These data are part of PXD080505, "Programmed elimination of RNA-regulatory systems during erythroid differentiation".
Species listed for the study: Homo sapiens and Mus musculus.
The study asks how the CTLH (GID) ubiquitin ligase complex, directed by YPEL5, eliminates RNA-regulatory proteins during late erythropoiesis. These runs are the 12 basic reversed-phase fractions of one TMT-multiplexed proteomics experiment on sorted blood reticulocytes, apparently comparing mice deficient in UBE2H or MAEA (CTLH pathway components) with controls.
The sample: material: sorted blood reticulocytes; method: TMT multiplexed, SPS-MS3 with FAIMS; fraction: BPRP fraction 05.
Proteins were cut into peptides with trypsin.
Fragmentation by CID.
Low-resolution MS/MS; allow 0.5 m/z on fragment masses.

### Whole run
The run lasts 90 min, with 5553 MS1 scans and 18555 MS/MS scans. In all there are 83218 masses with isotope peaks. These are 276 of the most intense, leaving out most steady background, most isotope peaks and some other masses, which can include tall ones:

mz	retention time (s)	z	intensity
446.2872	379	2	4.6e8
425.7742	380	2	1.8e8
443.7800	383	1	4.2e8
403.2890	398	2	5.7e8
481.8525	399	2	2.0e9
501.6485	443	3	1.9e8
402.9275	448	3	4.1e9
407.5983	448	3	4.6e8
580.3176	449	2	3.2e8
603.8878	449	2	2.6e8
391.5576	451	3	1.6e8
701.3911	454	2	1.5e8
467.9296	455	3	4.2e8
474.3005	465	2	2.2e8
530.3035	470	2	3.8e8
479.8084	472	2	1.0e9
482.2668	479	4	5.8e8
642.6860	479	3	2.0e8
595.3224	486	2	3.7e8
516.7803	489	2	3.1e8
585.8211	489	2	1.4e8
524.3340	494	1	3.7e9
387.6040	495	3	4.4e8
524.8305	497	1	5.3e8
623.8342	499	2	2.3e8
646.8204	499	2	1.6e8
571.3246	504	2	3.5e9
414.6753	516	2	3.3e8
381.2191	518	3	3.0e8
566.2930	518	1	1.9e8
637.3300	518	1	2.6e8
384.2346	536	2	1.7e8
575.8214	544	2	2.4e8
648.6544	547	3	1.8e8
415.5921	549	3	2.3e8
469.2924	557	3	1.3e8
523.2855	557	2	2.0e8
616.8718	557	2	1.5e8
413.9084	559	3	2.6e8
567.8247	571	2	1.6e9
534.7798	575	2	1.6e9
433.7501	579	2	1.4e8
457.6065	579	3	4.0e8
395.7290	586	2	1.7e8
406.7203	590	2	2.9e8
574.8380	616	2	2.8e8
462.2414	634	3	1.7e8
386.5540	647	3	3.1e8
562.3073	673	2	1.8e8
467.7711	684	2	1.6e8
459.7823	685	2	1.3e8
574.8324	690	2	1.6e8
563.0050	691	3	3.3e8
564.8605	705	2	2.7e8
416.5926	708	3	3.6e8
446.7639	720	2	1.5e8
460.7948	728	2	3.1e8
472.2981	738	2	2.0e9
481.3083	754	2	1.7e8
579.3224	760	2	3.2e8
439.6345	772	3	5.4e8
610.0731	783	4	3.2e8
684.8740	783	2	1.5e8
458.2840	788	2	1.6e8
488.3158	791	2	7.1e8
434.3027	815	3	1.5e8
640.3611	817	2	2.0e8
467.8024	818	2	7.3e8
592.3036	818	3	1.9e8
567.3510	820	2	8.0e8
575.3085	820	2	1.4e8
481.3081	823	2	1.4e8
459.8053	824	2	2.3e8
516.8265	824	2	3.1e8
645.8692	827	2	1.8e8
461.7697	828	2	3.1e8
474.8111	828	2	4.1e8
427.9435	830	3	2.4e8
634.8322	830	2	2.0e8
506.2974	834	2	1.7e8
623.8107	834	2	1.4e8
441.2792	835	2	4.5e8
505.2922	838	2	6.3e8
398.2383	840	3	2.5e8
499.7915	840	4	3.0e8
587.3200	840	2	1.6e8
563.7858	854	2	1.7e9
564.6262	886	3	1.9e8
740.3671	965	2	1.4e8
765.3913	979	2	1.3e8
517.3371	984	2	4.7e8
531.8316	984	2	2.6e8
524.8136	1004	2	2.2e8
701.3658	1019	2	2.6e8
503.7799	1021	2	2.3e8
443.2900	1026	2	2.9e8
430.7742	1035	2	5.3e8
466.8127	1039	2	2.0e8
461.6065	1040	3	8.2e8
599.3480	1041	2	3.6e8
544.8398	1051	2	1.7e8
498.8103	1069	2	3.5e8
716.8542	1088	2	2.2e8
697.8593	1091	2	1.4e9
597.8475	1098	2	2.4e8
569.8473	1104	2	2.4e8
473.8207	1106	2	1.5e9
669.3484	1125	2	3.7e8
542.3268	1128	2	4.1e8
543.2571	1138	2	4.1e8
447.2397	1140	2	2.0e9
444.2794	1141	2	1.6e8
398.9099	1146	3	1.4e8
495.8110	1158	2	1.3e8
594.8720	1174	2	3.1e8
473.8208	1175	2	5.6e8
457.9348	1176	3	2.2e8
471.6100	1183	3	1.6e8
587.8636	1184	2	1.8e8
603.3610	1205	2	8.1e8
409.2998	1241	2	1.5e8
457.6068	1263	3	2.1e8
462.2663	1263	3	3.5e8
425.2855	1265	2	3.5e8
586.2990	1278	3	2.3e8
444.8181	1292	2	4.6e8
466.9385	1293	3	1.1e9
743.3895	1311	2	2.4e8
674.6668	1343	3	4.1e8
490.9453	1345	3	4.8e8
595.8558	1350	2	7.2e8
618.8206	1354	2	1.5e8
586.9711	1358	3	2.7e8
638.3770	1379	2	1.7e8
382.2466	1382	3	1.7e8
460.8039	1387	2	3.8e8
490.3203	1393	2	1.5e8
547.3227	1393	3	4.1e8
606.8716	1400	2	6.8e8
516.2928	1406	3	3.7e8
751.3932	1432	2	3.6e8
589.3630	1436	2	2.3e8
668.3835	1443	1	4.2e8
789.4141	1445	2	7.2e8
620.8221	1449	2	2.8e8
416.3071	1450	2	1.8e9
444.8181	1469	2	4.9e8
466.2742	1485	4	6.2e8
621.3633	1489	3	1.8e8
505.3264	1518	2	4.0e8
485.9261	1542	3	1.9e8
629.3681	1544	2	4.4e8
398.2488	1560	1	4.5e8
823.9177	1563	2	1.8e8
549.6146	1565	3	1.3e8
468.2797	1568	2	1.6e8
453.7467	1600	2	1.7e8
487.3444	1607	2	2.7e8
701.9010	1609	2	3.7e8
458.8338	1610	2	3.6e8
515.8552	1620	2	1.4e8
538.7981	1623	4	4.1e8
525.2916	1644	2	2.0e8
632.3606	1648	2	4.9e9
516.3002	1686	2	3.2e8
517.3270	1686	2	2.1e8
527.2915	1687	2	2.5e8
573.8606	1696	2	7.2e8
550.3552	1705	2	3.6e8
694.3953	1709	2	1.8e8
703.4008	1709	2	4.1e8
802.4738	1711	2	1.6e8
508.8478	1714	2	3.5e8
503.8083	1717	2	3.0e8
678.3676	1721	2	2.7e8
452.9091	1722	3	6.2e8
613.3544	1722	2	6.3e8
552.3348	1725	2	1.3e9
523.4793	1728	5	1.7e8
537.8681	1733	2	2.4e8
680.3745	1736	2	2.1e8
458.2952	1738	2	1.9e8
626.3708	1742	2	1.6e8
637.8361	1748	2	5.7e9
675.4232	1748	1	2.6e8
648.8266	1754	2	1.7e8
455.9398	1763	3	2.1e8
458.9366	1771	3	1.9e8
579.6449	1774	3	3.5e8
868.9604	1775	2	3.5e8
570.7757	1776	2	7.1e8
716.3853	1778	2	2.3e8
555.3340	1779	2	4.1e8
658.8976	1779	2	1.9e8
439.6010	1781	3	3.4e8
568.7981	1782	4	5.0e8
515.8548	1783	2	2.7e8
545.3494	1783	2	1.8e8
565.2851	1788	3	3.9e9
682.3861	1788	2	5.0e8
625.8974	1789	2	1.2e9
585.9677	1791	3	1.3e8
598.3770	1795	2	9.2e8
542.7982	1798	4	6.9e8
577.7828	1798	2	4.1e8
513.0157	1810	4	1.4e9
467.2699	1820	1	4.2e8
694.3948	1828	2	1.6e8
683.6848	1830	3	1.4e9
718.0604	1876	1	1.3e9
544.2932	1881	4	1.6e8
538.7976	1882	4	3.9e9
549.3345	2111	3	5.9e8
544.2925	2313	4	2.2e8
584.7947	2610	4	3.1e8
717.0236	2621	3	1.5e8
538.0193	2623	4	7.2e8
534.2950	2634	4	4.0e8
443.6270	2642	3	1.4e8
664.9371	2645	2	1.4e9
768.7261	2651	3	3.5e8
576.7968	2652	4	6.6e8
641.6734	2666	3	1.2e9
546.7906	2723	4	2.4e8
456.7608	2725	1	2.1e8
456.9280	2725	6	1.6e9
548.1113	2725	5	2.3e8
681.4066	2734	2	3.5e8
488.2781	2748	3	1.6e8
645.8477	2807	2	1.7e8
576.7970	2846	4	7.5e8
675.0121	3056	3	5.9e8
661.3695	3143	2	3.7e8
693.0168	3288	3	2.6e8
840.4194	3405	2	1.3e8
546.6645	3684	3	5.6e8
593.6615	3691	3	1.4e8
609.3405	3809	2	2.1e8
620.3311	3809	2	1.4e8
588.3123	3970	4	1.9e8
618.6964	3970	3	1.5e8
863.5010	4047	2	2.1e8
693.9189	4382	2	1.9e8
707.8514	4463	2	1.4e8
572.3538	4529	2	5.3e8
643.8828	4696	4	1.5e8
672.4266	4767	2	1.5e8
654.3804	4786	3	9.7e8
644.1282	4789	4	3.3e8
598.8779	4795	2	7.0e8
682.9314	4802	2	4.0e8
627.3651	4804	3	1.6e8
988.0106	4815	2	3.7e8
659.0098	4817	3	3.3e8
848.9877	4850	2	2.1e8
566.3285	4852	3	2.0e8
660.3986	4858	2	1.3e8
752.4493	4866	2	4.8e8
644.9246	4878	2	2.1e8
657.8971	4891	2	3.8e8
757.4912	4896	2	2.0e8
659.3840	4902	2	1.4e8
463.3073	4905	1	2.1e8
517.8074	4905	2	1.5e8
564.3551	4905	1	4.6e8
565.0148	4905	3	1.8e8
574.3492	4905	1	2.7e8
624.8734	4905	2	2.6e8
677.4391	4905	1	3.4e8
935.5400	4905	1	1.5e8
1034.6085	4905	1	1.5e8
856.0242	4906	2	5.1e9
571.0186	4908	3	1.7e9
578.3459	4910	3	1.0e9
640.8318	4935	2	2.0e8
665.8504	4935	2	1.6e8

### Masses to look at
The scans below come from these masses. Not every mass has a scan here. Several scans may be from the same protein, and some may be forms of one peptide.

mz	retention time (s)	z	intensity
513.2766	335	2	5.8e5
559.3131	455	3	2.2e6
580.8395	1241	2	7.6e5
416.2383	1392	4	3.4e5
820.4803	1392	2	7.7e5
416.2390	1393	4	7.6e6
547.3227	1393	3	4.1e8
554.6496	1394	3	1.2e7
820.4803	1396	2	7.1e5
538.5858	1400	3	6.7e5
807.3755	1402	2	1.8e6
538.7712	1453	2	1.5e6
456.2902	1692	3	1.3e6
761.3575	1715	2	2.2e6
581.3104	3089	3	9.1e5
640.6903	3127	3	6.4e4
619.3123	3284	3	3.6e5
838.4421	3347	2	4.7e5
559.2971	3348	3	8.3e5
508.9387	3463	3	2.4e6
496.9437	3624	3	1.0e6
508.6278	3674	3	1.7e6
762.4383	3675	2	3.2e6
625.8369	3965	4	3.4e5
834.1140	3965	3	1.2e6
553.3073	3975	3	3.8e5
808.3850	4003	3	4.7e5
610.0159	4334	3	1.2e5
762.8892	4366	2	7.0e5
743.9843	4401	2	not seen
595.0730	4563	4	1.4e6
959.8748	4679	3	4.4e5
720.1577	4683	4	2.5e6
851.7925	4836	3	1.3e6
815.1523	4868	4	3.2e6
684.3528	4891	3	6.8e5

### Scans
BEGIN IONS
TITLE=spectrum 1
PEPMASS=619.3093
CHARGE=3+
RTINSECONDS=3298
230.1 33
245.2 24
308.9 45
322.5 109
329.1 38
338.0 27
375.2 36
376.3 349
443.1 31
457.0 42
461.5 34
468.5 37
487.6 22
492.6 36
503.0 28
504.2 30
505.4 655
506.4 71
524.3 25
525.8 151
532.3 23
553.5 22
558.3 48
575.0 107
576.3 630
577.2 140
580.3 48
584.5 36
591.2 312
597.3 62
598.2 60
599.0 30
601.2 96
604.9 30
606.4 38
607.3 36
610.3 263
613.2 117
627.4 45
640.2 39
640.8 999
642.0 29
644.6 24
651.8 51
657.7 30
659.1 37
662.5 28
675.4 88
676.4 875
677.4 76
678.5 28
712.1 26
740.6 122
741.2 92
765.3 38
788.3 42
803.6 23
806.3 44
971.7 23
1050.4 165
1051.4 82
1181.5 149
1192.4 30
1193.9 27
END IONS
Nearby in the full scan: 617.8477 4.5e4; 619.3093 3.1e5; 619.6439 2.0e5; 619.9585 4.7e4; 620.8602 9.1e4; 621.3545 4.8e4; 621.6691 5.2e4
Fragment annotation: y(1) 376.3, y(2) 505.4, y(3) 576.3, y(4) 675.4, y(6)²⁺ 461.5, b(5) 806.3, b(7) 1050.4, b(8) 1181.5, b(8)²⁺ 591.2, b(9)²⁺ 640.8, b(10)²⁺ 676.4, b(11)²⁺ 741.2, y(7)²⁺ or b(7)²⁺ 525.8, parent-H2O³⁺ 613.2, y(2) M+1 506.4, y(3) M+1 577.2, b(7) M+1 1051.4
Peptide call: [TMT6plex]-NADEFEDMVAEK[TMT6plex] [high]
From: Large ribosomal subunit protein uL16 (Rpl10, Q6ZWV3)

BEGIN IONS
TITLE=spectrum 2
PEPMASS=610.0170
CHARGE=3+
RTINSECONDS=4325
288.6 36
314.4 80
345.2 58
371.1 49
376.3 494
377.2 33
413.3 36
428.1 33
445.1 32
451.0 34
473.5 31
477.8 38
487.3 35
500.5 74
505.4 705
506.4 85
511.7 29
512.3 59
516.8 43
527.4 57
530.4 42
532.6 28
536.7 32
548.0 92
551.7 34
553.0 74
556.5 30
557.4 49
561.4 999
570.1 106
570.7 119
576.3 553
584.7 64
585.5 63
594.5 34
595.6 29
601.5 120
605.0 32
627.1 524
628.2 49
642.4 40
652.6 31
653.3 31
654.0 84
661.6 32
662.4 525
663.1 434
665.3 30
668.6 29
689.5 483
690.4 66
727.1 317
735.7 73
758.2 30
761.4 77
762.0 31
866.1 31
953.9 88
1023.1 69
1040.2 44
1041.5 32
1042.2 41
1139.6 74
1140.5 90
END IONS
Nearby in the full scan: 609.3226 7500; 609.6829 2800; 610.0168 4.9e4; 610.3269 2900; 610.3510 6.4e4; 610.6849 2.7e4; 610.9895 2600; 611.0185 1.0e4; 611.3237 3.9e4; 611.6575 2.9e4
Fragment annotation: y(1) 376.3, y(2) 505.4, y(3) 576.3, y(4) 689.5, y(4)²⁺ 345.2, y(8)²⁺ 530.4, b(12) 1139.6, b(12)²⁺ 570.7, b(13)²⁺ 627.1, b(14)²⁺ 662.4, b(15)²⁺ 727.1, y(2)-H2O 487.3, b(12)-H2O²⁺ 561.4, y(1) M+1 377.2, y(2) M+1 506.4, y(4) M+1 690.4
Peptide call: SAGPQSQLLASVIAEK[TMT6plex] [high]
From: Beta-adducin (Add2, Q9QYB8)

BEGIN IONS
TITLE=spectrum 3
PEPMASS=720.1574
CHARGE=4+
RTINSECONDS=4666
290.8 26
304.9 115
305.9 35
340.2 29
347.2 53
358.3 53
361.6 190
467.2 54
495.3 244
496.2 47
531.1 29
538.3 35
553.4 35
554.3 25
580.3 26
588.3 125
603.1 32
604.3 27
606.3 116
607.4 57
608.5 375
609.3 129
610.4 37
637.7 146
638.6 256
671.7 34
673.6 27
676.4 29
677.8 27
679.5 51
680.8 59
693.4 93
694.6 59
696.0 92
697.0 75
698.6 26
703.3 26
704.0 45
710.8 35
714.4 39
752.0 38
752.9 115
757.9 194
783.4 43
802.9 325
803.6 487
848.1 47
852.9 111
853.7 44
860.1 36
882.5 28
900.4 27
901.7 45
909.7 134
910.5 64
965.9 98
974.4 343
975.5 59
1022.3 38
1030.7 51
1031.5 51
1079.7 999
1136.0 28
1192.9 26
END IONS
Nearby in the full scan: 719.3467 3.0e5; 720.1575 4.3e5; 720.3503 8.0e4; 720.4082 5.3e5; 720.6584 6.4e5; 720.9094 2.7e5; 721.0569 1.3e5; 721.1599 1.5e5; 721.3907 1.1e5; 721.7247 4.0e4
Fragment annotation: y(9)²⁺ 638.6, y(10)²⁺ 696.0, y(11)²⁺ 752.9, y(12)²⁺ 802.9, y(13)²⁺ 852.9, y(14)²⁺ 909.7, y(15)²⁺ 974.4, y(16)²⁺ 1030.7, b(1) 358.3, b(2) 495.3, b(3) 608.5, b(3)²⁺ 304.9, b(4)²⁺ 361.6, b(8)²⁺ 588.3, b(9)²⁺ 637.7, a(3) 580.3, a(4) 693.4, b(2) M+1 496.2, b(3) M+1 609.3
Peptide call: [TMT6plex]-QHIIPLENVTIDSIK[TMT6plex]DEGELR [high]
From: Pleckstrin homology domain-containing family F member 2 (Plekhf2, Q91WB4)

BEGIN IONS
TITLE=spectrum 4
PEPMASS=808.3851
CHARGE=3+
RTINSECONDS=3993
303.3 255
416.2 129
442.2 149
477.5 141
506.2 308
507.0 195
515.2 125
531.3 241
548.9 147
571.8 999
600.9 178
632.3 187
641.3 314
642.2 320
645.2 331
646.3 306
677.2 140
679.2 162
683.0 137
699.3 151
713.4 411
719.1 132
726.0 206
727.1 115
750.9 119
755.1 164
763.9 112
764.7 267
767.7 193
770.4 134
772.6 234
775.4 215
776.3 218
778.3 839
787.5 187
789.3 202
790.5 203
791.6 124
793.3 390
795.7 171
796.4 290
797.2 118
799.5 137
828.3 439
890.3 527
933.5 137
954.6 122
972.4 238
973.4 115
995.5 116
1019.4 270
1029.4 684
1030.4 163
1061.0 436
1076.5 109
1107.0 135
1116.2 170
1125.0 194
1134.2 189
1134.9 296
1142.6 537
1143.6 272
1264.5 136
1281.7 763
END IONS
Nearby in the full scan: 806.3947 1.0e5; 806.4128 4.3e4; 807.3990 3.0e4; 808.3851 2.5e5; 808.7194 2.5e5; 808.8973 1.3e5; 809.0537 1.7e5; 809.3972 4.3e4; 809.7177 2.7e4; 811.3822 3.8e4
Fragment annotation: y(2) 303.3, y(3) 416.2, y(4) 531.3, y(6) 775.4, y(7) 890.3, y(8) 1019.4, y(10) 1281.7, y(10)²⁺ 641.3, b(2) 442.2, b(4) 642.2, b(5) 713.4, b(6) 828.3, b(8) 972.4, b(9) 1029.4, b(10) 1142.6, b(10)²⁺ 571.8, b(11)²⁺ 645.2, b(13)²⁺ 767.7, b(18)²⁺ 1061.0, b(19)²⁺ 1125.0, b(17)-H2O²⁺ 995.5, b(8) M+1 973.4, b(9) M+1 1030.4, b(10) M+1 1143.6
Peptide call: [TMT6plex]-VLEAADGSGIFDEDEDDLQR [high]
From: Ataxin-3 (Atxn3, Q9CVD2)

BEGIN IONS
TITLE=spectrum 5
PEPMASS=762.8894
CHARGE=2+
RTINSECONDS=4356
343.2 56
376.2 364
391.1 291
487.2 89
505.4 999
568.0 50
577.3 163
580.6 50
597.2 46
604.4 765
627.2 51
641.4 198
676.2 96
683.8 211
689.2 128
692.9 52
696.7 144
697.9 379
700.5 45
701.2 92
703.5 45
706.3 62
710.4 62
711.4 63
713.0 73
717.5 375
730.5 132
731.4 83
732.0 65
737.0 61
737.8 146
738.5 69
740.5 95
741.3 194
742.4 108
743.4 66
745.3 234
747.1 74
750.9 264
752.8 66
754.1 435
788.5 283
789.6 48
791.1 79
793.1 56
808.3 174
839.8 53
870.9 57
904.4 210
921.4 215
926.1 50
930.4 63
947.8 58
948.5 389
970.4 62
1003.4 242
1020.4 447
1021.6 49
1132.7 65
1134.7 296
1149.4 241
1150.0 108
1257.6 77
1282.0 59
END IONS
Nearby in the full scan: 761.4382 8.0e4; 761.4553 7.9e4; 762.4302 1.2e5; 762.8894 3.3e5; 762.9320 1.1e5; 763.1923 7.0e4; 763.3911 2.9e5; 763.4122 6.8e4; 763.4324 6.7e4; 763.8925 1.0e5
Fragment annotation: y(1) 376.2, y(2) 505.4, y(3) 604.4, y(4) 717.5, y(5) 788.5, y(6) 948.5, y(7) 1134.7, y(7)²⁺ 568.0, y(8)²⁺ 641.4, b(3) 391.1, b(4) 577.3, b(6) 808.3, b(7) 921.4, b(8) 1020.4, b(9) 1149.4, y(2)-H2O 487.2, y(4)-NH3 700.5, b(7)-NH3 904.4, b(8)-NH3 1003.4, parent-H2O²⁺ 754.1, y(5) M+1 789.6, b(8) M+1 1021.6
Peptide call: NEFWC[Carbamidomethyl]ALVEK[TMT6plex] [high]
From: Calpain-5 (Capn5, O08688)

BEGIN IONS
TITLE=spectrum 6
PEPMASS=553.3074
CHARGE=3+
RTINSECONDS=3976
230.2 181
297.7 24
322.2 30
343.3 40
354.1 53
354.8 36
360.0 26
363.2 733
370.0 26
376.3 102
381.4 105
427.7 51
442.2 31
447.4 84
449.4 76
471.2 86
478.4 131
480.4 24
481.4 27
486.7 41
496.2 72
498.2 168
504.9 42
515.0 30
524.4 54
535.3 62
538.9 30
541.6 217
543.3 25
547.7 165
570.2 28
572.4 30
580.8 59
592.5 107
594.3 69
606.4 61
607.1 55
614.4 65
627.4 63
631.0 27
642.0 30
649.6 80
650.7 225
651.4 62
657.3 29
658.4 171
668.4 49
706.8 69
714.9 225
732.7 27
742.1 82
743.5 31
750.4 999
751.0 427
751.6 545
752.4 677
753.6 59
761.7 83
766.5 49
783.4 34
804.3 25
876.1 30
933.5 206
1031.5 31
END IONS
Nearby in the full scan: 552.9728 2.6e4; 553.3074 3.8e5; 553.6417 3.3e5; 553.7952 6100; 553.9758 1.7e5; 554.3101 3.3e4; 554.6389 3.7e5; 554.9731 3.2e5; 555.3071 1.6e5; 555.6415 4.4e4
Fragment annotation: -
Peptide call: no reliable match

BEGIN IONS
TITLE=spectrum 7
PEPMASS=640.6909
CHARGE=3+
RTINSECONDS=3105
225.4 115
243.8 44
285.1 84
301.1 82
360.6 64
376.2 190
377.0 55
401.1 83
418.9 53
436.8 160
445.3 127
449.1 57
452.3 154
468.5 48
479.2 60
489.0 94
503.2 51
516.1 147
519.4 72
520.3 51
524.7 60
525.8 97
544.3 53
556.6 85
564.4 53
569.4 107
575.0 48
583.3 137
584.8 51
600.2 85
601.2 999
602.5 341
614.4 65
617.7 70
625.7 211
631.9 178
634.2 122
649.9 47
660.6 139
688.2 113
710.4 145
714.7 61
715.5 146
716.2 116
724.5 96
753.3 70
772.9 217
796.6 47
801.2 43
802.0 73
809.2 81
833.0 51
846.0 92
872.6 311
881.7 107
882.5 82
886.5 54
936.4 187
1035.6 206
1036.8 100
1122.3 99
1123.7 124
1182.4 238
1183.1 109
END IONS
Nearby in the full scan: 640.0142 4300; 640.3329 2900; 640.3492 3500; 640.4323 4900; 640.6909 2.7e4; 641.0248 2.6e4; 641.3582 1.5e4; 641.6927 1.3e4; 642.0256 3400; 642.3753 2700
Fragment annotation: y(1) 376.2, y(3) 601.2, y(3)²⁺ 301.1, y(6)²⁺ 524.7, y(11)²⁺ 753.3, b(5) 688.2, b(6) 801.2, b(6)²⁺ 401.1, b(7) 872.6, b(7)²⁺ 436.8, b(8) 1035.6, b(9) 1182.4, b(10)²⁺ 660.6, b(12)²⁺ 772.9, b(4)-NH3 600.2, y(1) M+1 377.0, b(8) M+1 1036.8
Peptide call: [TMT6plex]-GQAMAIAYFHPQK[TMT6plex] [high]
From: tRNA (uracil-5-)-methyltransferase homolog A (Trmt2a, Q8BNV1)

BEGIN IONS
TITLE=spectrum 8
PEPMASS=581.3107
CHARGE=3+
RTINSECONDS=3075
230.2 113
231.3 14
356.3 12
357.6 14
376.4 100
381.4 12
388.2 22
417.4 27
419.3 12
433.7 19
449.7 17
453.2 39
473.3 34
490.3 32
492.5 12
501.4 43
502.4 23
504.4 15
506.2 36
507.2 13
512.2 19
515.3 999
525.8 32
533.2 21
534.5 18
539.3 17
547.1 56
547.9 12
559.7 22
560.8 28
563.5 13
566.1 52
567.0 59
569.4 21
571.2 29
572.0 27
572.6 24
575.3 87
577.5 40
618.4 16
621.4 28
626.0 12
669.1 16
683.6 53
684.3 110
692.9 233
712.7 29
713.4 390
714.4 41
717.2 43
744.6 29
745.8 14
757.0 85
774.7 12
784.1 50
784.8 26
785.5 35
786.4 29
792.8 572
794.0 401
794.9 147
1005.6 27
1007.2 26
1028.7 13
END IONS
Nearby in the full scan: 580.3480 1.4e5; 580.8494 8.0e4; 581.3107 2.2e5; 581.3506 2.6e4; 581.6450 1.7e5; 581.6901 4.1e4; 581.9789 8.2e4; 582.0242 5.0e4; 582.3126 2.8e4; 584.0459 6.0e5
Fragment annotation: y(1) 376.4, y(2) 490.3, y(3) 577.5, y(5) 785.5, y(9)²⁺ 621.4, b(2) 388.2, b(3) 501.4, b(5) 713.4, parent-H2O³⁺ 575.3
Peptide call: [TMT6plex]-GTIPDMIADSNK[TMT6plex] with a sodium ion in place of a proton (+21.982 Da) (unlocalised) [fairly high]
From: NEDD8-activating enzyme E1 regulatory subunit (Nae1, Q8VBW6)

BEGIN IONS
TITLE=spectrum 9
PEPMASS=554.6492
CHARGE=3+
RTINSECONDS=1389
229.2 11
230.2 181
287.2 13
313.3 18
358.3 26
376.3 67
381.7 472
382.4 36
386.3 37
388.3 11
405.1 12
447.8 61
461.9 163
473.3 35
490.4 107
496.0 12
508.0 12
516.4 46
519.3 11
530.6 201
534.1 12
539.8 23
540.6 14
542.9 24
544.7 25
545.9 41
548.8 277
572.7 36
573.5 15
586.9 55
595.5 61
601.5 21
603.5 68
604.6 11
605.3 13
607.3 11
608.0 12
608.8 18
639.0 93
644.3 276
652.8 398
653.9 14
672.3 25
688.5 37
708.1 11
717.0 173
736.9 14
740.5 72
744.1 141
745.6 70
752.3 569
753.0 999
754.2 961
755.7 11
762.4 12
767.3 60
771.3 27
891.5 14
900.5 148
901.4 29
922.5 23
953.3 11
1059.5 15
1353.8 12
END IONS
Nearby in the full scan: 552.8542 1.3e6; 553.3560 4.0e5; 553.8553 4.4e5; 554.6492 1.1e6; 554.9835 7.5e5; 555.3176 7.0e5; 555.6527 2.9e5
Fragment annotation: y(1) 376.3, y(2) 490.4, y(3) 603.5, y(4) 740.5, y(5) 891.5, y(8)²⁺ 595.5, y(9)²⁺ 639.0, y(10)²⁺ 688.5, b(4) 601.5, b(5) 672.3, b(6) 771.3, b(7) 922.5, b(7)²⁺ 461.9, b(8) 1059.5, b(8)²⁺ 530.6, b(10)²⁺ 644.3, parent-H2O³⁺ 548.8, y(3) M+1 604.6
Peptide call: [TMT6plex]-GVSQAVEHINK[TMT6plex] with a sodium ion in place of a proton (+21.982 Da); the site is not settled [fairly high]
From: Alpha-enolase (Eno1, P17182)

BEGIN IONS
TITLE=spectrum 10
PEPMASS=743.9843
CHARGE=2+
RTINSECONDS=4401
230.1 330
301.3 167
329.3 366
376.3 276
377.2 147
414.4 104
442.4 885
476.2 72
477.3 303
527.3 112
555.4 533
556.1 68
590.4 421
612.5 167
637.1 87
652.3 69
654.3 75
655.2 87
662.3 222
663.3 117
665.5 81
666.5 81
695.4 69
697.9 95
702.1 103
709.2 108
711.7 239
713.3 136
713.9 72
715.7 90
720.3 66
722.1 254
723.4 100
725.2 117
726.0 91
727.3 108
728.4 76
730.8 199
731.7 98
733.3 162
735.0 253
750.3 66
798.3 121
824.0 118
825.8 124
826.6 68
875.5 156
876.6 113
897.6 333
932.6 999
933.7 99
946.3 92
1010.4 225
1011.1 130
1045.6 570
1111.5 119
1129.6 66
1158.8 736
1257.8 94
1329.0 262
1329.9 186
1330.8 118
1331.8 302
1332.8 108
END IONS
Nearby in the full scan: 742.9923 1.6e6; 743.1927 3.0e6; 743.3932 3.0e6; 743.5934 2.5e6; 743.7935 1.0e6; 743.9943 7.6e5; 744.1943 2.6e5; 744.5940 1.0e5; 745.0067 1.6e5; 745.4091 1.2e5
Fragment annotation: y(1) 376.3, y(2) 477.3, y(3) 590.4, y(6) 875.5, y(7) 932.6, y(8) 1045.6, y(9) 1158.8, b(1) 329.3, b(2) 442.4, b(3) 555.4, b(4) 612.5, b(7) 897.6, b(5)-H2O 723.4, a(1) 301.3, a(2) 414.4, a(3) 527.3, parent-H2O²⁺ 735.0, y(6) M+1 876.6, y(7) M+1 933.7
Peptide call: [TMT6plex]-VLIGEGVLTK[TMT6plex] [fairly high]
From: Pleckstrin homology domain-containing family F member 2 (Plekhf2, Q91WB4) (or a close relative)

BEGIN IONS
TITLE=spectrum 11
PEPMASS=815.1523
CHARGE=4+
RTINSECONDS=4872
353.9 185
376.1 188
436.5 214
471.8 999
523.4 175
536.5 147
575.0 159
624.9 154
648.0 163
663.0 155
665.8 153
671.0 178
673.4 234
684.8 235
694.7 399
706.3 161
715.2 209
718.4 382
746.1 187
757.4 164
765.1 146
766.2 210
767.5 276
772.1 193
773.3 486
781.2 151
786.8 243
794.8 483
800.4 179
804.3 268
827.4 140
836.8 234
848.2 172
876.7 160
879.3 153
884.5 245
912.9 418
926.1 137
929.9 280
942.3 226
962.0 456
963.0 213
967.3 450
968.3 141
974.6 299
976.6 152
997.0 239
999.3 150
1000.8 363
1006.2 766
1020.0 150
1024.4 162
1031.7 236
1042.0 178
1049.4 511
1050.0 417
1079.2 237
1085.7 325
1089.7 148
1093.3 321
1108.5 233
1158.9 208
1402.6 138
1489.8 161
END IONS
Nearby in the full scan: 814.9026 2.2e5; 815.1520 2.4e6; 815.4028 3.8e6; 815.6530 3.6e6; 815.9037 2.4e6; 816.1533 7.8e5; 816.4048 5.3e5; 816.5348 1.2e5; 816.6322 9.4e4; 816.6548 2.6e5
Fragment annotation: y(1) 376.1, y(4) 766.2, y(8)²⁺ 663.0, y(14)²⁺ 1006.2, y(15)²⁺ 1049.4, y(17)²⁺ 1158.9, b(5) 757.4, b(7)²⁺ 471.8, b(8) 1089.7, b(16)²⁺ 967.3, b(17)²⁺ 1024.4, b(18)²⁺ 1093.3
Peptide call: [TMT6plex]-FVLPANAFASPLQNPDNHC[Carbamidomethyl]FC[Carbamidomethyl]TEK[TMT6plex], carrying a sodium ion in place of a proton (+21.982 Da) at an undetermined site [low]
From: Platelet glycoprotein 4 (Cd36, Q08857), if the peptide is right

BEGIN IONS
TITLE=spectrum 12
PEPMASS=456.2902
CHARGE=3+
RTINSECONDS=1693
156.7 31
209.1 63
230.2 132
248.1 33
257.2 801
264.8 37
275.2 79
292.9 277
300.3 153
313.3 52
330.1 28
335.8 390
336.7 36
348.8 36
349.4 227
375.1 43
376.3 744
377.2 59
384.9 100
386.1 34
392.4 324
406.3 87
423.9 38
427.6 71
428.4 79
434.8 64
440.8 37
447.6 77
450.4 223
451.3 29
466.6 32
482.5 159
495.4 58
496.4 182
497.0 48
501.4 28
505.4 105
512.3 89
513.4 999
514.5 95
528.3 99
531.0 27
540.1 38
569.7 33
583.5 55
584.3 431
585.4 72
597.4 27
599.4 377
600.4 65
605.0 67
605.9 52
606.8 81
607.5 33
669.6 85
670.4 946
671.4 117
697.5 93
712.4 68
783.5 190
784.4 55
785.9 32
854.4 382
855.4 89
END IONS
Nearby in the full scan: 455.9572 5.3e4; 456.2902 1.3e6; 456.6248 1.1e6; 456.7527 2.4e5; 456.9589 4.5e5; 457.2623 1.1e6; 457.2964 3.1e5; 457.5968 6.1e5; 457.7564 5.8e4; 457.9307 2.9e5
Fragment annotation: y(1) 376.3, y(2) 513.4, y(3) 584.3, y(3)²⁺ 292.9, y(4) 697.5, y(4)²⁺ 349.4, y(5)²⁺ 384.9, y(7)²⁺ 505.4, b(3) 599.4, b(3)²⁺ 300.3, b(4) 670.4, b(4)²⁺ 335.8, b(5) 783.5, b(5)²⁺ 392.4, b(6) 854.4, b(7)²⁺ 496.4, y(2)²⁺ or y(5)³⁺ 257.2, parent-H2O³⁺ 450.4, y(1) M+1 377.2, y(2) M+1 514.5, y(3) M+1 585.4, b(3) M+1 600.4, b(4) M+1 671.4, b(5) M+1 784.4, b(6) M+1 855.4
Peptide call: [TMT6plex]-QIQALAHK[TMT6plex] [very low] or [TMT6plex]-QIQAALHK[TMT6plex] [very low] or [TMT6plex]-QLQAALHK[TMT6plex] [very low]

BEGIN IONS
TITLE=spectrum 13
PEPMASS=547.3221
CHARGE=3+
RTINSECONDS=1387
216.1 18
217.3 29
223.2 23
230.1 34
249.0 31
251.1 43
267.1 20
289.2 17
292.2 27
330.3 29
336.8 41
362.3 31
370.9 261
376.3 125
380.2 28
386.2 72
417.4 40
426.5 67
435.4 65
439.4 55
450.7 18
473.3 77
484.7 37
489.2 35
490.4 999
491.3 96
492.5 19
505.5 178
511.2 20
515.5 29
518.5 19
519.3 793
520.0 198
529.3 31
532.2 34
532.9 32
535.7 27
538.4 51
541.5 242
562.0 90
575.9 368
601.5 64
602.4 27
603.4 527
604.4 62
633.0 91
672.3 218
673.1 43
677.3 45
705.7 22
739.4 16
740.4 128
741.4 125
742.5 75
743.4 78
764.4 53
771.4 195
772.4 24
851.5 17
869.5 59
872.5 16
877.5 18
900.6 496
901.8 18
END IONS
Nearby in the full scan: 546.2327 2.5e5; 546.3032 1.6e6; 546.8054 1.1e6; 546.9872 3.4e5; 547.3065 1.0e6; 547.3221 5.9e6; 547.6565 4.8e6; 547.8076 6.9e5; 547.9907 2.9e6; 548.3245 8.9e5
Against scan 9, the neutral mass is about 21.98 Da lighter. The peaks in common include scan 9's b(4), b(5), b(6), y(1), y(2), y(3) and y(4). Moved by the same mass, divided by the ion's charge: that scan's b(7) to 900.6, b(8)²⁺ to 519.3, b(10)²⁺ to 633.0, y(5) to 869.5.
Fragment annotation: y(1) 376.3, y(2) 490.4, y(3) 603.4, y(4) 740.4, y(4)²⁺ 370.9, y(5) 869.5, y(5)²⁺ 435.4, b(4) 601.5, b(5) 672.3, b(5)²⁺ 336.8, b(6) 771.4, b(7) 900.6, b(8)²⁺ 519.3, b(9)²⁺ 575.9, b(10)²⁺ 633.0, parent-H2O³⁺ 541.5, y(2) M+1 491.3, b(4) M+1 602.4, y(3) M+1 604.4, b(5) M+1 673.1, b(6) M+1 772.4
Peptide call: [TMT6plex]-GVSQAVEHINK[TMT6plex] [high]
From: Alpha-enolase (Eno1, P17182)

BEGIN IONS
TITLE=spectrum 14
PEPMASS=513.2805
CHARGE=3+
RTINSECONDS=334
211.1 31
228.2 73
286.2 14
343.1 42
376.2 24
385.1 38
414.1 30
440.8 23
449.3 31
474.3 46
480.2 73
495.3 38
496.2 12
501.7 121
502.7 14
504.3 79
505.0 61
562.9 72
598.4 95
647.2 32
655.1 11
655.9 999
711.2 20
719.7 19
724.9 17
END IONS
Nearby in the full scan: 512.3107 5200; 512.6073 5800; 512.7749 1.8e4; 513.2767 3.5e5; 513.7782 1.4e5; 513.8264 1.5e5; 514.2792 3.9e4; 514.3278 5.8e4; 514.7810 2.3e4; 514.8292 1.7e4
Fragment annotation: y(1) 376.2, y(2) 504.3, y(5)²⁺ 449.3, y(7)²⁺ 562.9, y(8)²⁺ 598.4, y(9)²⁺ 655.9, b(2) 228.2, b(3) 343.1, b(4) 414.1, b(2)-NH3 211.1, b(5)-H2O 495.3
Peptide call: VQDAVQQHQQK[TMT6plex] [high]
From: ATPase family AAA domain-containing protein 3A (Atad3a, Q925I1)

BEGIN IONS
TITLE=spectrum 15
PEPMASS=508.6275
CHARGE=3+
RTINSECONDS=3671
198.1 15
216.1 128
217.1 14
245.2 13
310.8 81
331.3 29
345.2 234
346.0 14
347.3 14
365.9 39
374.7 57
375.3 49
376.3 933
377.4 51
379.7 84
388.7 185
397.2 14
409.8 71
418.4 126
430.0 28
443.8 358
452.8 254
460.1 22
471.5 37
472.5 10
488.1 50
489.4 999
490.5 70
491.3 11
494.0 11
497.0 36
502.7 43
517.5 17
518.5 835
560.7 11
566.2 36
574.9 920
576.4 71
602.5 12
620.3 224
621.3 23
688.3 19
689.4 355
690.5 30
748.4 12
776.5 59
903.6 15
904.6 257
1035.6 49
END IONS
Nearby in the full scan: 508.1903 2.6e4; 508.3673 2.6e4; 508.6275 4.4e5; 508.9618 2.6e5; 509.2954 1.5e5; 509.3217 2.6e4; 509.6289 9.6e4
Fragment annotation: y(1) 376.3, y(2) 489.4, y(3) 620.3, y(3)²⁺ 310.8, y(4)²⁺ 374.7, y(5)²⁺ 418.4, b(4) 576.4, b(5) 689.4, b(5)²⁺ 345.2, b(6) 776.5, b(6)²⁺ 388.7, b(7) 904.6, b(7)²⁺ 452.8, b(8) 1035.6, b(8)²⁺ 518.5, b(9)²⁺ 574.9, y(2)-H2O 471.5, b(6)-H2O²⁺ 379.7, b(7)-H2O²⁺ 443.8, y(1) M+1 377.4, y(2)-H2O M+1 472.5, y(2) M+1 490.5, y(3) M+1 621.3, b(5) M+1 690.5
Peptide call: [TMT6plex]-SAMGISQMLK[TMT6plex] [high]
From: Arginine--tRNA ligase, cytoplasmic (Rars1, Q9D0I9)

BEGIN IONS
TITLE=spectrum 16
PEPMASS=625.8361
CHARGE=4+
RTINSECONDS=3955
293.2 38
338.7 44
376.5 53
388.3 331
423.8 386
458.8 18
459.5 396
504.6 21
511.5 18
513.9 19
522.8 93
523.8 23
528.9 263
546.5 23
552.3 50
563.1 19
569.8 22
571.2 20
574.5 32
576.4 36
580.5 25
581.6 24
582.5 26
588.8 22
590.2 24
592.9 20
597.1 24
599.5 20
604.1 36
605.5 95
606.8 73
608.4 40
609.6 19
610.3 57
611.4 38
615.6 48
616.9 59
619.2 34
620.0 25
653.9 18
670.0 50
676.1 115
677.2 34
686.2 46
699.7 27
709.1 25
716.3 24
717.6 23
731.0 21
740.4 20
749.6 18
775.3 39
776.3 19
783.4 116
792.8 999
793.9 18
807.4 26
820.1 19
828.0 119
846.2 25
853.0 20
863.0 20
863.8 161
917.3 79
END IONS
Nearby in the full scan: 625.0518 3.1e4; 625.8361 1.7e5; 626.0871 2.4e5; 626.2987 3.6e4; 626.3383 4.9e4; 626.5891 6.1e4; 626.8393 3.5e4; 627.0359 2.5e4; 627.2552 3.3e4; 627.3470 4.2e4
Fragment annotation: y(12)²⁺ 792.8, y(12)³⁺ 528.9, y(13)²⁺ 828.0, b(4) 605.5, b(5) 676.1, b(6) 775.3, b(7)²⁺ 423.8, b(8) 917.3, b(14)²⁺ 807.4, y(12)-H2O²⁺ 783.4, y(12)-H2O³⁺ 522.8, b(15)²⁺ or y(14)²⁺ 863.8, b(6) M+1 776.3
Peptide call: [TMT6plex]-GGTC[Carbamidomethyl]AVAAPFDTVHIPEATK[TMT6plex] [high]
From: tRNA (uracil-5-)-methyltransferase homolog A (Trmt2a, Q8BNV1)

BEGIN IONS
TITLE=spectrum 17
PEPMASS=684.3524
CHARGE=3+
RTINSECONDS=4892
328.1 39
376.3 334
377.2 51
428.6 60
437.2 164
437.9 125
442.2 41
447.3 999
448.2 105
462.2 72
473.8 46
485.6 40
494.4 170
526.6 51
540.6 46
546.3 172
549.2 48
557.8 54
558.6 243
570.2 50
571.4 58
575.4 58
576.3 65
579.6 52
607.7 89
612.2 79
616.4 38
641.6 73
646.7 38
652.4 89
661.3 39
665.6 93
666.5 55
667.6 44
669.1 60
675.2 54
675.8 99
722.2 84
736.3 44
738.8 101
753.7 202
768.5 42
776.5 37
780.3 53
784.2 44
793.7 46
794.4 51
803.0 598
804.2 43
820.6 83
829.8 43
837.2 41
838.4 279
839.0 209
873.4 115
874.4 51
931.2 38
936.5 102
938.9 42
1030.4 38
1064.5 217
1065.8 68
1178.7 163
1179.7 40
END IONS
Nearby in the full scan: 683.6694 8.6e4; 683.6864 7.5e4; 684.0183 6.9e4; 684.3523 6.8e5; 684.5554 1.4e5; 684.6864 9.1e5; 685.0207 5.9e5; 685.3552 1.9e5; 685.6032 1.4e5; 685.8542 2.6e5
Fragment annotation: y(1) 376.3, y(2) 447.3, y(3) 546.3, y(4) 661.3, y(5) 776.5, y(6) 873.4, y(6)²⁺ 437.2, y(7)²⁺ 494.4, y(8)²⁺ 558.6, y(9)²⁺ 607.7, y(10)²⁺ 665.6, y(11)²⁺ 738.8, b(3) 462.2, b(4) 575.4, b(5) 722.2, b(7) 936.5, b(8) 1064.5, b(9) 1178.7, b(12)²⁺ 753.7, b(13)²⁺ 803.0, b(14)²⁺ 838.4, y(1) M+1 377.2, y(2) M+1 448.2, y(6) M+1 874.4, b(9) M+1 1179.7
Peptide call: QFWIFDVQNPDDVAK[TMT6plex] [high]
From: Platelet glycoprotein 4 (Cd36, Q08857)

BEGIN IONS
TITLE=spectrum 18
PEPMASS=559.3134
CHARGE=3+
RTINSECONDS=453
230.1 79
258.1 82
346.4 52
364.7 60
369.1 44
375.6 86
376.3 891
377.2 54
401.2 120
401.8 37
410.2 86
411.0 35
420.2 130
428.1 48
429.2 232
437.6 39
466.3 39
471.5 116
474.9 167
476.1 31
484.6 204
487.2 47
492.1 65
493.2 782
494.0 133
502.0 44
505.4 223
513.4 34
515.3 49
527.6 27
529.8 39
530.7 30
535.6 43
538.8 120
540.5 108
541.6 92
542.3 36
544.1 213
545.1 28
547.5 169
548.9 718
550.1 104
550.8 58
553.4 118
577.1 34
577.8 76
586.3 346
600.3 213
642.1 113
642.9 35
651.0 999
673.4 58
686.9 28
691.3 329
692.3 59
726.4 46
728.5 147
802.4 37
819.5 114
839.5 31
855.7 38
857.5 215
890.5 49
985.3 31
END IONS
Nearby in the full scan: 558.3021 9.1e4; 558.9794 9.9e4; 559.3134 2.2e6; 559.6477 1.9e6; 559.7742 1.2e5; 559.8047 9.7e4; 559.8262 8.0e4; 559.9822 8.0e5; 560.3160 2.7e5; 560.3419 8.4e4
Fragment annotation: y(1) 376.3, y(2) 505.4, y(4) 691.3, y(5) 819.5, y(5)²⁺ 410.2, y(6)²⁺ 474.9, y(7)²⁺ 538.8, b(3) 600.3, b(4) 728.5, b(5) 857.5, b(5)²⁺ 429.2, b(6)²⁺ 493.2, b(8)²⁺ 586.3, b(9)²⁺ 651.0, y(4)-H2O 673.4, y(5)-NH3 802.4, b(5)-H2O 839.5, b(7)-H2O²⁺ 548.9, b(9)-H2O²⁺ 642.1, parent-H2O³⁺ 553.4, y(1) M+1 377.2, y(4) M+1 692.3
Peptide call: K[TMT6plex]LEQEQEGEK[TMT6plex] [medium] or [TMT6plex]-KLEQEQEGEK[TMT6plex] [very low]
Same sequence; the site is what is uncertain.
From: Beta-adducin (Add2, Q9QYB8)

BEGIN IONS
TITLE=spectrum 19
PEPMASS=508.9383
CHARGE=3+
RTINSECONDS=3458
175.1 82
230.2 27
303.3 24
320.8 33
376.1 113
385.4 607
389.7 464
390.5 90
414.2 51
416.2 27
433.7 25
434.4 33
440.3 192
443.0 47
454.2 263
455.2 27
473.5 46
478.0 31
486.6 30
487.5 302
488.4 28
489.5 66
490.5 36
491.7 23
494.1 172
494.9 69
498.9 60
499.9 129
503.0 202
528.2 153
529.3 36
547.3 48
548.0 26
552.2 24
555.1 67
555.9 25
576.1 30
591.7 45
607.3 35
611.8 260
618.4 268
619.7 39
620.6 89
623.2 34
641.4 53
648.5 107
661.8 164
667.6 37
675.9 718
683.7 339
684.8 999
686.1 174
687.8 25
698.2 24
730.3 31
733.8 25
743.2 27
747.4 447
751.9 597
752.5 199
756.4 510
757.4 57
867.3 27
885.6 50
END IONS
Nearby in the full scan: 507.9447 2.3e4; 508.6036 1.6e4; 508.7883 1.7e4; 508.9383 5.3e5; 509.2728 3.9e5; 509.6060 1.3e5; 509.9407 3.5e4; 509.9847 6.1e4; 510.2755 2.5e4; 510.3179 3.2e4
Fragment annotation: y(1) 175.1, y(2) 303.3, y(3) 416.2, y(5) 618.4, y(6)²⁺ 385.4, y(10)²⁺ 591.7, b(2) 414.2, b(3) 528.2, b(4) 641.4, b(5) 756.4, b(6)²⁺ 454.2, b(9)²⁺ 611.8, b(10)²⁺ 675.9, y(6)-H2O²⁺ 376.1, parent-H2O³⁺ 503.0, b(5) M+1 757.4
Peptide call: [TMT6plex]-LANIDEAMLQR + a sodium ion in place of a proton (+21.982 Da) (site open) [fairly high]
From: Arginine--tRNA ligase, cytoplasmic (Rars1, Q9D0I9)

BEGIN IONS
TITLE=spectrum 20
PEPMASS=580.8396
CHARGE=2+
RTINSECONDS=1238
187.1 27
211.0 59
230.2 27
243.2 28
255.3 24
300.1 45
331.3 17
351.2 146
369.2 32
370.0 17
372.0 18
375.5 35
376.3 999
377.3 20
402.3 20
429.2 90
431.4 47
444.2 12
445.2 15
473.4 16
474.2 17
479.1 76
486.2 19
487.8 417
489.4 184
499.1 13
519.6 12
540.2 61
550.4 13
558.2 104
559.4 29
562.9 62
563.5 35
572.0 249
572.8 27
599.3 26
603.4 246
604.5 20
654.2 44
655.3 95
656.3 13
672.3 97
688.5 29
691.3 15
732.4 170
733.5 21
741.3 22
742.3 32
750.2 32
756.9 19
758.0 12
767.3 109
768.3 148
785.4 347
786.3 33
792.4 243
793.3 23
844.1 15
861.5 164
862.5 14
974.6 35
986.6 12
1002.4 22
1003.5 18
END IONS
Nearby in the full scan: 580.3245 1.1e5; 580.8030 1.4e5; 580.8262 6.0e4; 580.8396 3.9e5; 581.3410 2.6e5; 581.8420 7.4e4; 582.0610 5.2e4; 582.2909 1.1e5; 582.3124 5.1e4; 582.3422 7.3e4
Fragment annotation: y(1) 376.3, y(2) 489.4, y(3) 603.4, y(4) 732.4, y(5) 861.5, y(5)²⁺ 431.4, y(6) 974.6, y(6)²⁺ 487.8, b(2) 187.1, b(3) 300.1, b(4) 429.2, b(5) 558.2, b(6) 672.3, b(7) 785.4, b(5)-H2O 540.2, b(6)-NH3 655.3, b(7)-H2O 767.3, b(7)-NH3 768.3, parent-H2O²⁺ 572.0, y(1) M+1 377.3, b(5) M+1 559.4, y(3) M+1 604.5, b(6)-NH3 M+1 656.3, y(4) M+1 733.5, b(7) M+1 786.3, y(5) M+1 862.5
Peptide call: SVIEENIK[TMT6plex] [high]
From: Acetyl-CoA carboxylase 1 (Acaca, Q5SWU9)

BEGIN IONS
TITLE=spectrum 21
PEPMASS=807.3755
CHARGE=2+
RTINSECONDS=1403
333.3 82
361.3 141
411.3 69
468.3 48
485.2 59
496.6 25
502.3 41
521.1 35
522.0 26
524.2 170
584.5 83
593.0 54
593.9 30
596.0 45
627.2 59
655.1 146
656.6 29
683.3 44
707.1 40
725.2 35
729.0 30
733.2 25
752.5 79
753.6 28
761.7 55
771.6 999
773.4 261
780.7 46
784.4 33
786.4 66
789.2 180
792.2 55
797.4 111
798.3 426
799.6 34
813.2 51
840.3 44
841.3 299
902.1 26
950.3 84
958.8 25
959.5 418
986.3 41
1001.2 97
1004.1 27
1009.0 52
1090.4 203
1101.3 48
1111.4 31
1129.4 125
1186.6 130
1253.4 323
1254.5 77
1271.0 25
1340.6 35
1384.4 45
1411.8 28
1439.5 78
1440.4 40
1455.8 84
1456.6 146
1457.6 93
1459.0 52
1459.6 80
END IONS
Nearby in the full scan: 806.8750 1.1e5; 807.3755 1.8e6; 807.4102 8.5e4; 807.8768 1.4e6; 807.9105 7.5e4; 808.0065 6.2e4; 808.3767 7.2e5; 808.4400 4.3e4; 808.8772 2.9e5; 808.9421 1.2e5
Fragment annotation: y(5) 485.2, y(7) 773.4, y(9) 959.5, y(10) 1090.4, y(11) 1253.4, b(1) 361.3, b(2) 524.2, b(3) 655.1, b(5) 841.3, b(6) 1001.2, b(7) 1129.4, b(8) 1186.6, b(10) 1340.6, b(11) 1439.5, y(5)-NH3 468.3, b(7)-H2O 1111.4, a(1) 333.3, a(5) 813.2, parent-H2O²⁺ 798.3, y(11) M+1 1254.5, b(11) M+1 1440.4
Peptide call: [TMT6plex]-MYMGEC[Carbamidomethyl]QGPGVR [high]
From: Rab3 GTPase-activating protein catalytic subunit (Rab3gap1, Q80UJ7)

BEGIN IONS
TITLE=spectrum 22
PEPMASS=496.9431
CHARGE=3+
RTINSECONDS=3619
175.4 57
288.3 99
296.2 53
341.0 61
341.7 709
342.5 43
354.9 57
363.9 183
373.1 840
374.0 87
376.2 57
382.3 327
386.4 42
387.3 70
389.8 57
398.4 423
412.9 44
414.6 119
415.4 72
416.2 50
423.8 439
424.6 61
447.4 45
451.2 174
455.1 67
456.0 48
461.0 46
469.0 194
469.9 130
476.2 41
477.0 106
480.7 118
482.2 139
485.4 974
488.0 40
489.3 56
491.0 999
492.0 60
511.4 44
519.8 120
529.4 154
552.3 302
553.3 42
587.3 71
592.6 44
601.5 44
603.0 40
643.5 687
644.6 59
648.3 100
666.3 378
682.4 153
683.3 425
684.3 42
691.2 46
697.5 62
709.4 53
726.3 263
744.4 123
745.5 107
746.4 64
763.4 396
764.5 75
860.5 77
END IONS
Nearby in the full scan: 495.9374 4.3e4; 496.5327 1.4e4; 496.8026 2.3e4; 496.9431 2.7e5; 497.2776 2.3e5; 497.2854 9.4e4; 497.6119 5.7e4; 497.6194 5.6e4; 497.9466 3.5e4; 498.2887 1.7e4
Fragment annotation: y(2) 288.3, y(3) 451.2, y(4) 552.3, y(5) 666.3, y(6) 763.4, y(6)²⁺ 382.3, y(7)²⁺ 423.8, y(8)²⁺ 480.7, b(2) 529.4, b(3) 643.5, b(4) 726.3, b(4)²⁺ 363.9, b(7)²⁺ 519.8, y(5)-H2O 648.3, parent-H2O³⁺ 491.0, y(4) M+1 553.3, b(3) M+1 644.6, y(6) M+1 764.5
Peptide call: [TMT6plex]-WLNT[Dehydrated]PNTYLR [fairly high]
From: Beta-adducin (Add2, Q9QYB8)

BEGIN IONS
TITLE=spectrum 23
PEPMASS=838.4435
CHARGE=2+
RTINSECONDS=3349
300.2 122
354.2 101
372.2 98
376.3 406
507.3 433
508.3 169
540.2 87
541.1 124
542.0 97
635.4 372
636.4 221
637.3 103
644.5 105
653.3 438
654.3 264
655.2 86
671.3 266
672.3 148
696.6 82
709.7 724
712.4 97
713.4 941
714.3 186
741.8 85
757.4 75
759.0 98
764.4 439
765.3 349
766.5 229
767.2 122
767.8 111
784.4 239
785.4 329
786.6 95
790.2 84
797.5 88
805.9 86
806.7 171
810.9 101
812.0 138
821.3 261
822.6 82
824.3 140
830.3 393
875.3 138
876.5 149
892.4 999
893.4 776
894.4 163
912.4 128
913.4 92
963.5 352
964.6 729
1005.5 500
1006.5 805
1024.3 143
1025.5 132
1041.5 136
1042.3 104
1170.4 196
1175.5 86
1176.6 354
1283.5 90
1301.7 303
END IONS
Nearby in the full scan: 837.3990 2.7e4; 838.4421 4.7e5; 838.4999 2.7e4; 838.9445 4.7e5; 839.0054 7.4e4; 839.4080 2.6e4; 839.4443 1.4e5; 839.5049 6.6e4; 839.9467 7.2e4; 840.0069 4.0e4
Fragment annotation: y(1) 376.3, y(2) 507.3, y(3) 635.4, y(4) 764.4, y(5) 892.4, y(6) 1005.5, y(10)²⁺ 709.7, b(3) 372.2, b(6) 671.3, b(7) 784.4, b(8) 912.4, b(9) 1041.5, b(3)-H2O 354.2, b(5)-H2O 540.2, b(11)-NH3 1283.5, b(6)-H2O or y(9)²⁺ 653.3, parent-NH3²⁺ 830.3, y(2) M+1 508.3, b(6) M+1 672.3, b(8) M+1 913.4, b(9) M+1 1042.3
Peptide call: EELEGLIQEQMK[TMT6plex] [high]
From: Beta-adducin (Add2, Q9QYB8)

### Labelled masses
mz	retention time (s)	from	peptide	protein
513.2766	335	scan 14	VQDAVQQHQQK[TMT6plex]	Atad3a
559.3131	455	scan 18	K[TMT6plex]LEQEQEGEK[TMT6plex] (site uncertain)	Add2
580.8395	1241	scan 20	SVIEENIK[TMT6plex]	Acaca
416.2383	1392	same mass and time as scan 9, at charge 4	[TMT6plex]-GVSQAVEHINK[TMT6plex] + a sodium ion in place of a proton (+21.982 Da) (site open)	Eno1
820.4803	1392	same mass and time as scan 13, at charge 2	[TMT6plex]-GVSQAVEHINK[TMT6plex]	Eno1
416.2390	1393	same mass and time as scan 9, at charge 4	[TMT6plex]-GVSQAVEHINK[TMT6plex], carrying a sodium ion in place of a proton (+21.982 Da) at an undetermined site	Eno1
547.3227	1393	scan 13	[TMT6plex]-GVSQAVEHINK[TMT6plex]	Eno1
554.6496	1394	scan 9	[TMT6plex]-GVSQAVEHINK[TMT6plex] with a sodium ion in place of a proton (+21.982 Da); the site is not settled	Eno1
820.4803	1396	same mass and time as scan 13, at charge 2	[TMT6plex]-GVSQAVEHINK[TMT6plex]	Eno1
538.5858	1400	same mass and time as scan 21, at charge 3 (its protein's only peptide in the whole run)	[TMT6plex]-MYMGEC[Carbamidomethyl]QGPGVR	Rab3gap1 (rests on one peptide)
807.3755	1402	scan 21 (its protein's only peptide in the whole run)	[TMT6plex]-MYMGEC[Carbamidomethyl]QGPGVR	Rab3gap1 (rests on one peptide)
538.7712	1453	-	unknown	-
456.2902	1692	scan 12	[TMT6plex]-QIQALAHK[TMT6plex] (only a guess)	-
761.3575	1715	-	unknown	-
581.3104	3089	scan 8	[TMT6plex]-GTIPDMIADSNK[TMT6plex] + a sodium ion in place of a proton (+21.982 Da) (site open)	Nae1
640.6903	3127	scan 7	[TMT6plex]-GQAMAIAYFHPQK[TMT6plex]	Trmt2a
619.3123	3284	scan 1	[TMT6plex]-NADEFEDMVAEK[TMT6plex]	Rpl10
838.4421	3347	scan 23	EELEGLIQEQMK[TMT6plex]	Add2
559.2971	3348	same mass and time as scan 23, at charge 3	EELEGLIQEQMK[TMT6plex]	Add2
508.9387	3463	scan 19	[TMT6plex]-LANIDEAMLQR + a sodium ion in place of a proton (+21.982 Da) (site open)	Rars1
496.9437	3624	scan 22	[TMT6plex]-WLNT[Dehydrated]PNTYLR	Add2
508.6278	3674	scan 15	[TMT6plex]-SAMGISQMLK[TMT6plex]	Rars1
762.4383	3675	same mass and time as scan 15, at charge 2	[TMT6plex]-SAMGISQMLK[TMT6plex]	Rars1
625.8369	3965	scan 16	[TMT6plex]-GGTC[Carbamidomethyl]AVAAPFDTVHIPEATK[TMT6plex]	Trmt2a
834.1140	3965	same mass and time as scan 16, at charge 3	[TMT6plex]-GGTC[Carbamidomethyl]AVAAPFDTVHIPEATK[TMT6plex]	Trmt2a
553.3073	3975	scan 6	unknown	-
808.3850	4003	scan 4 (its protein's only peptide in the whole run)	[TMT6plex]-VLEAADGSGIFDEDEDDLQR	Atxn3 (rests on one peptide)
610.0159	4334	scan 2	SAGPQSQLLASVIAEK[TMT6plex]	Add2
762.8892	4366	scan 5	NEFWC[Carbamidomethyl]ALVEK[TMT6plex]	Capn5
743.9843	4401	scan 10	[TMT6plex]-VLIGEGVLTK[TMT6plex]	Plekhf2 (or a close relative)
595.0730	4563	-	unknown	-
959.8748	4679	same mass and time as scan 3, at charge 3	[TMT6plex]-QHIIPLENVTIDSIK[TMT6plex]DEGELR	Plekhf2
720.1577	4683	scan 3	[TMT6plex]-QHIIPLENVTIDSIK[TMT6plex]DEGELR	Plekhf2
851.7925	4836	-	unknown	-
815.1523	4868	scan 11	[TMT6plex]-FVLPANAFASPLQNPDNHC[Carbamidomethyl]FC[Carbamidomethyl]TEK[TMT6plex] with a sodium ion in place of a proton (+21.982 Da); the site is not settled (only a guess)	Cd36, if the peptide is right
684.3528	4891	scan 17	QFWIFDVQNPDDVAK[TMT6plex]	Cd36

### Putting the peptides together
- Scans 2, 18, 22 and 23: 4 peptides of Beta-adducin (Add2, Q9QYB8). These scans cover residues 65-76, 433-442, 512-527 and 576-585 of its 725 residues.
- Scans 3 and 10: 2 peptides of Pleckstrin homology domain-containing family F member 2 (Plekhf2, Q91WB4). These scans cover residues 35-44 and 77-97 of its 249 residues. 1 of the peptides could also come from a close relative.
- Scans 7 and 16: 2 peptides of tRNA (uracil-5-)-methyltransferase homolog A (Trmt2a, Q8BNV1). These scans cover residues 257-276 and 314-326 of its 613 residues.
- Scans 15 and 19: 2 peptides of Arginine--tRNA ligase, cytoplasmic (Rars1, Q9D0I9). These scans cover residues 117-126 and 547-557 of its 660 residues.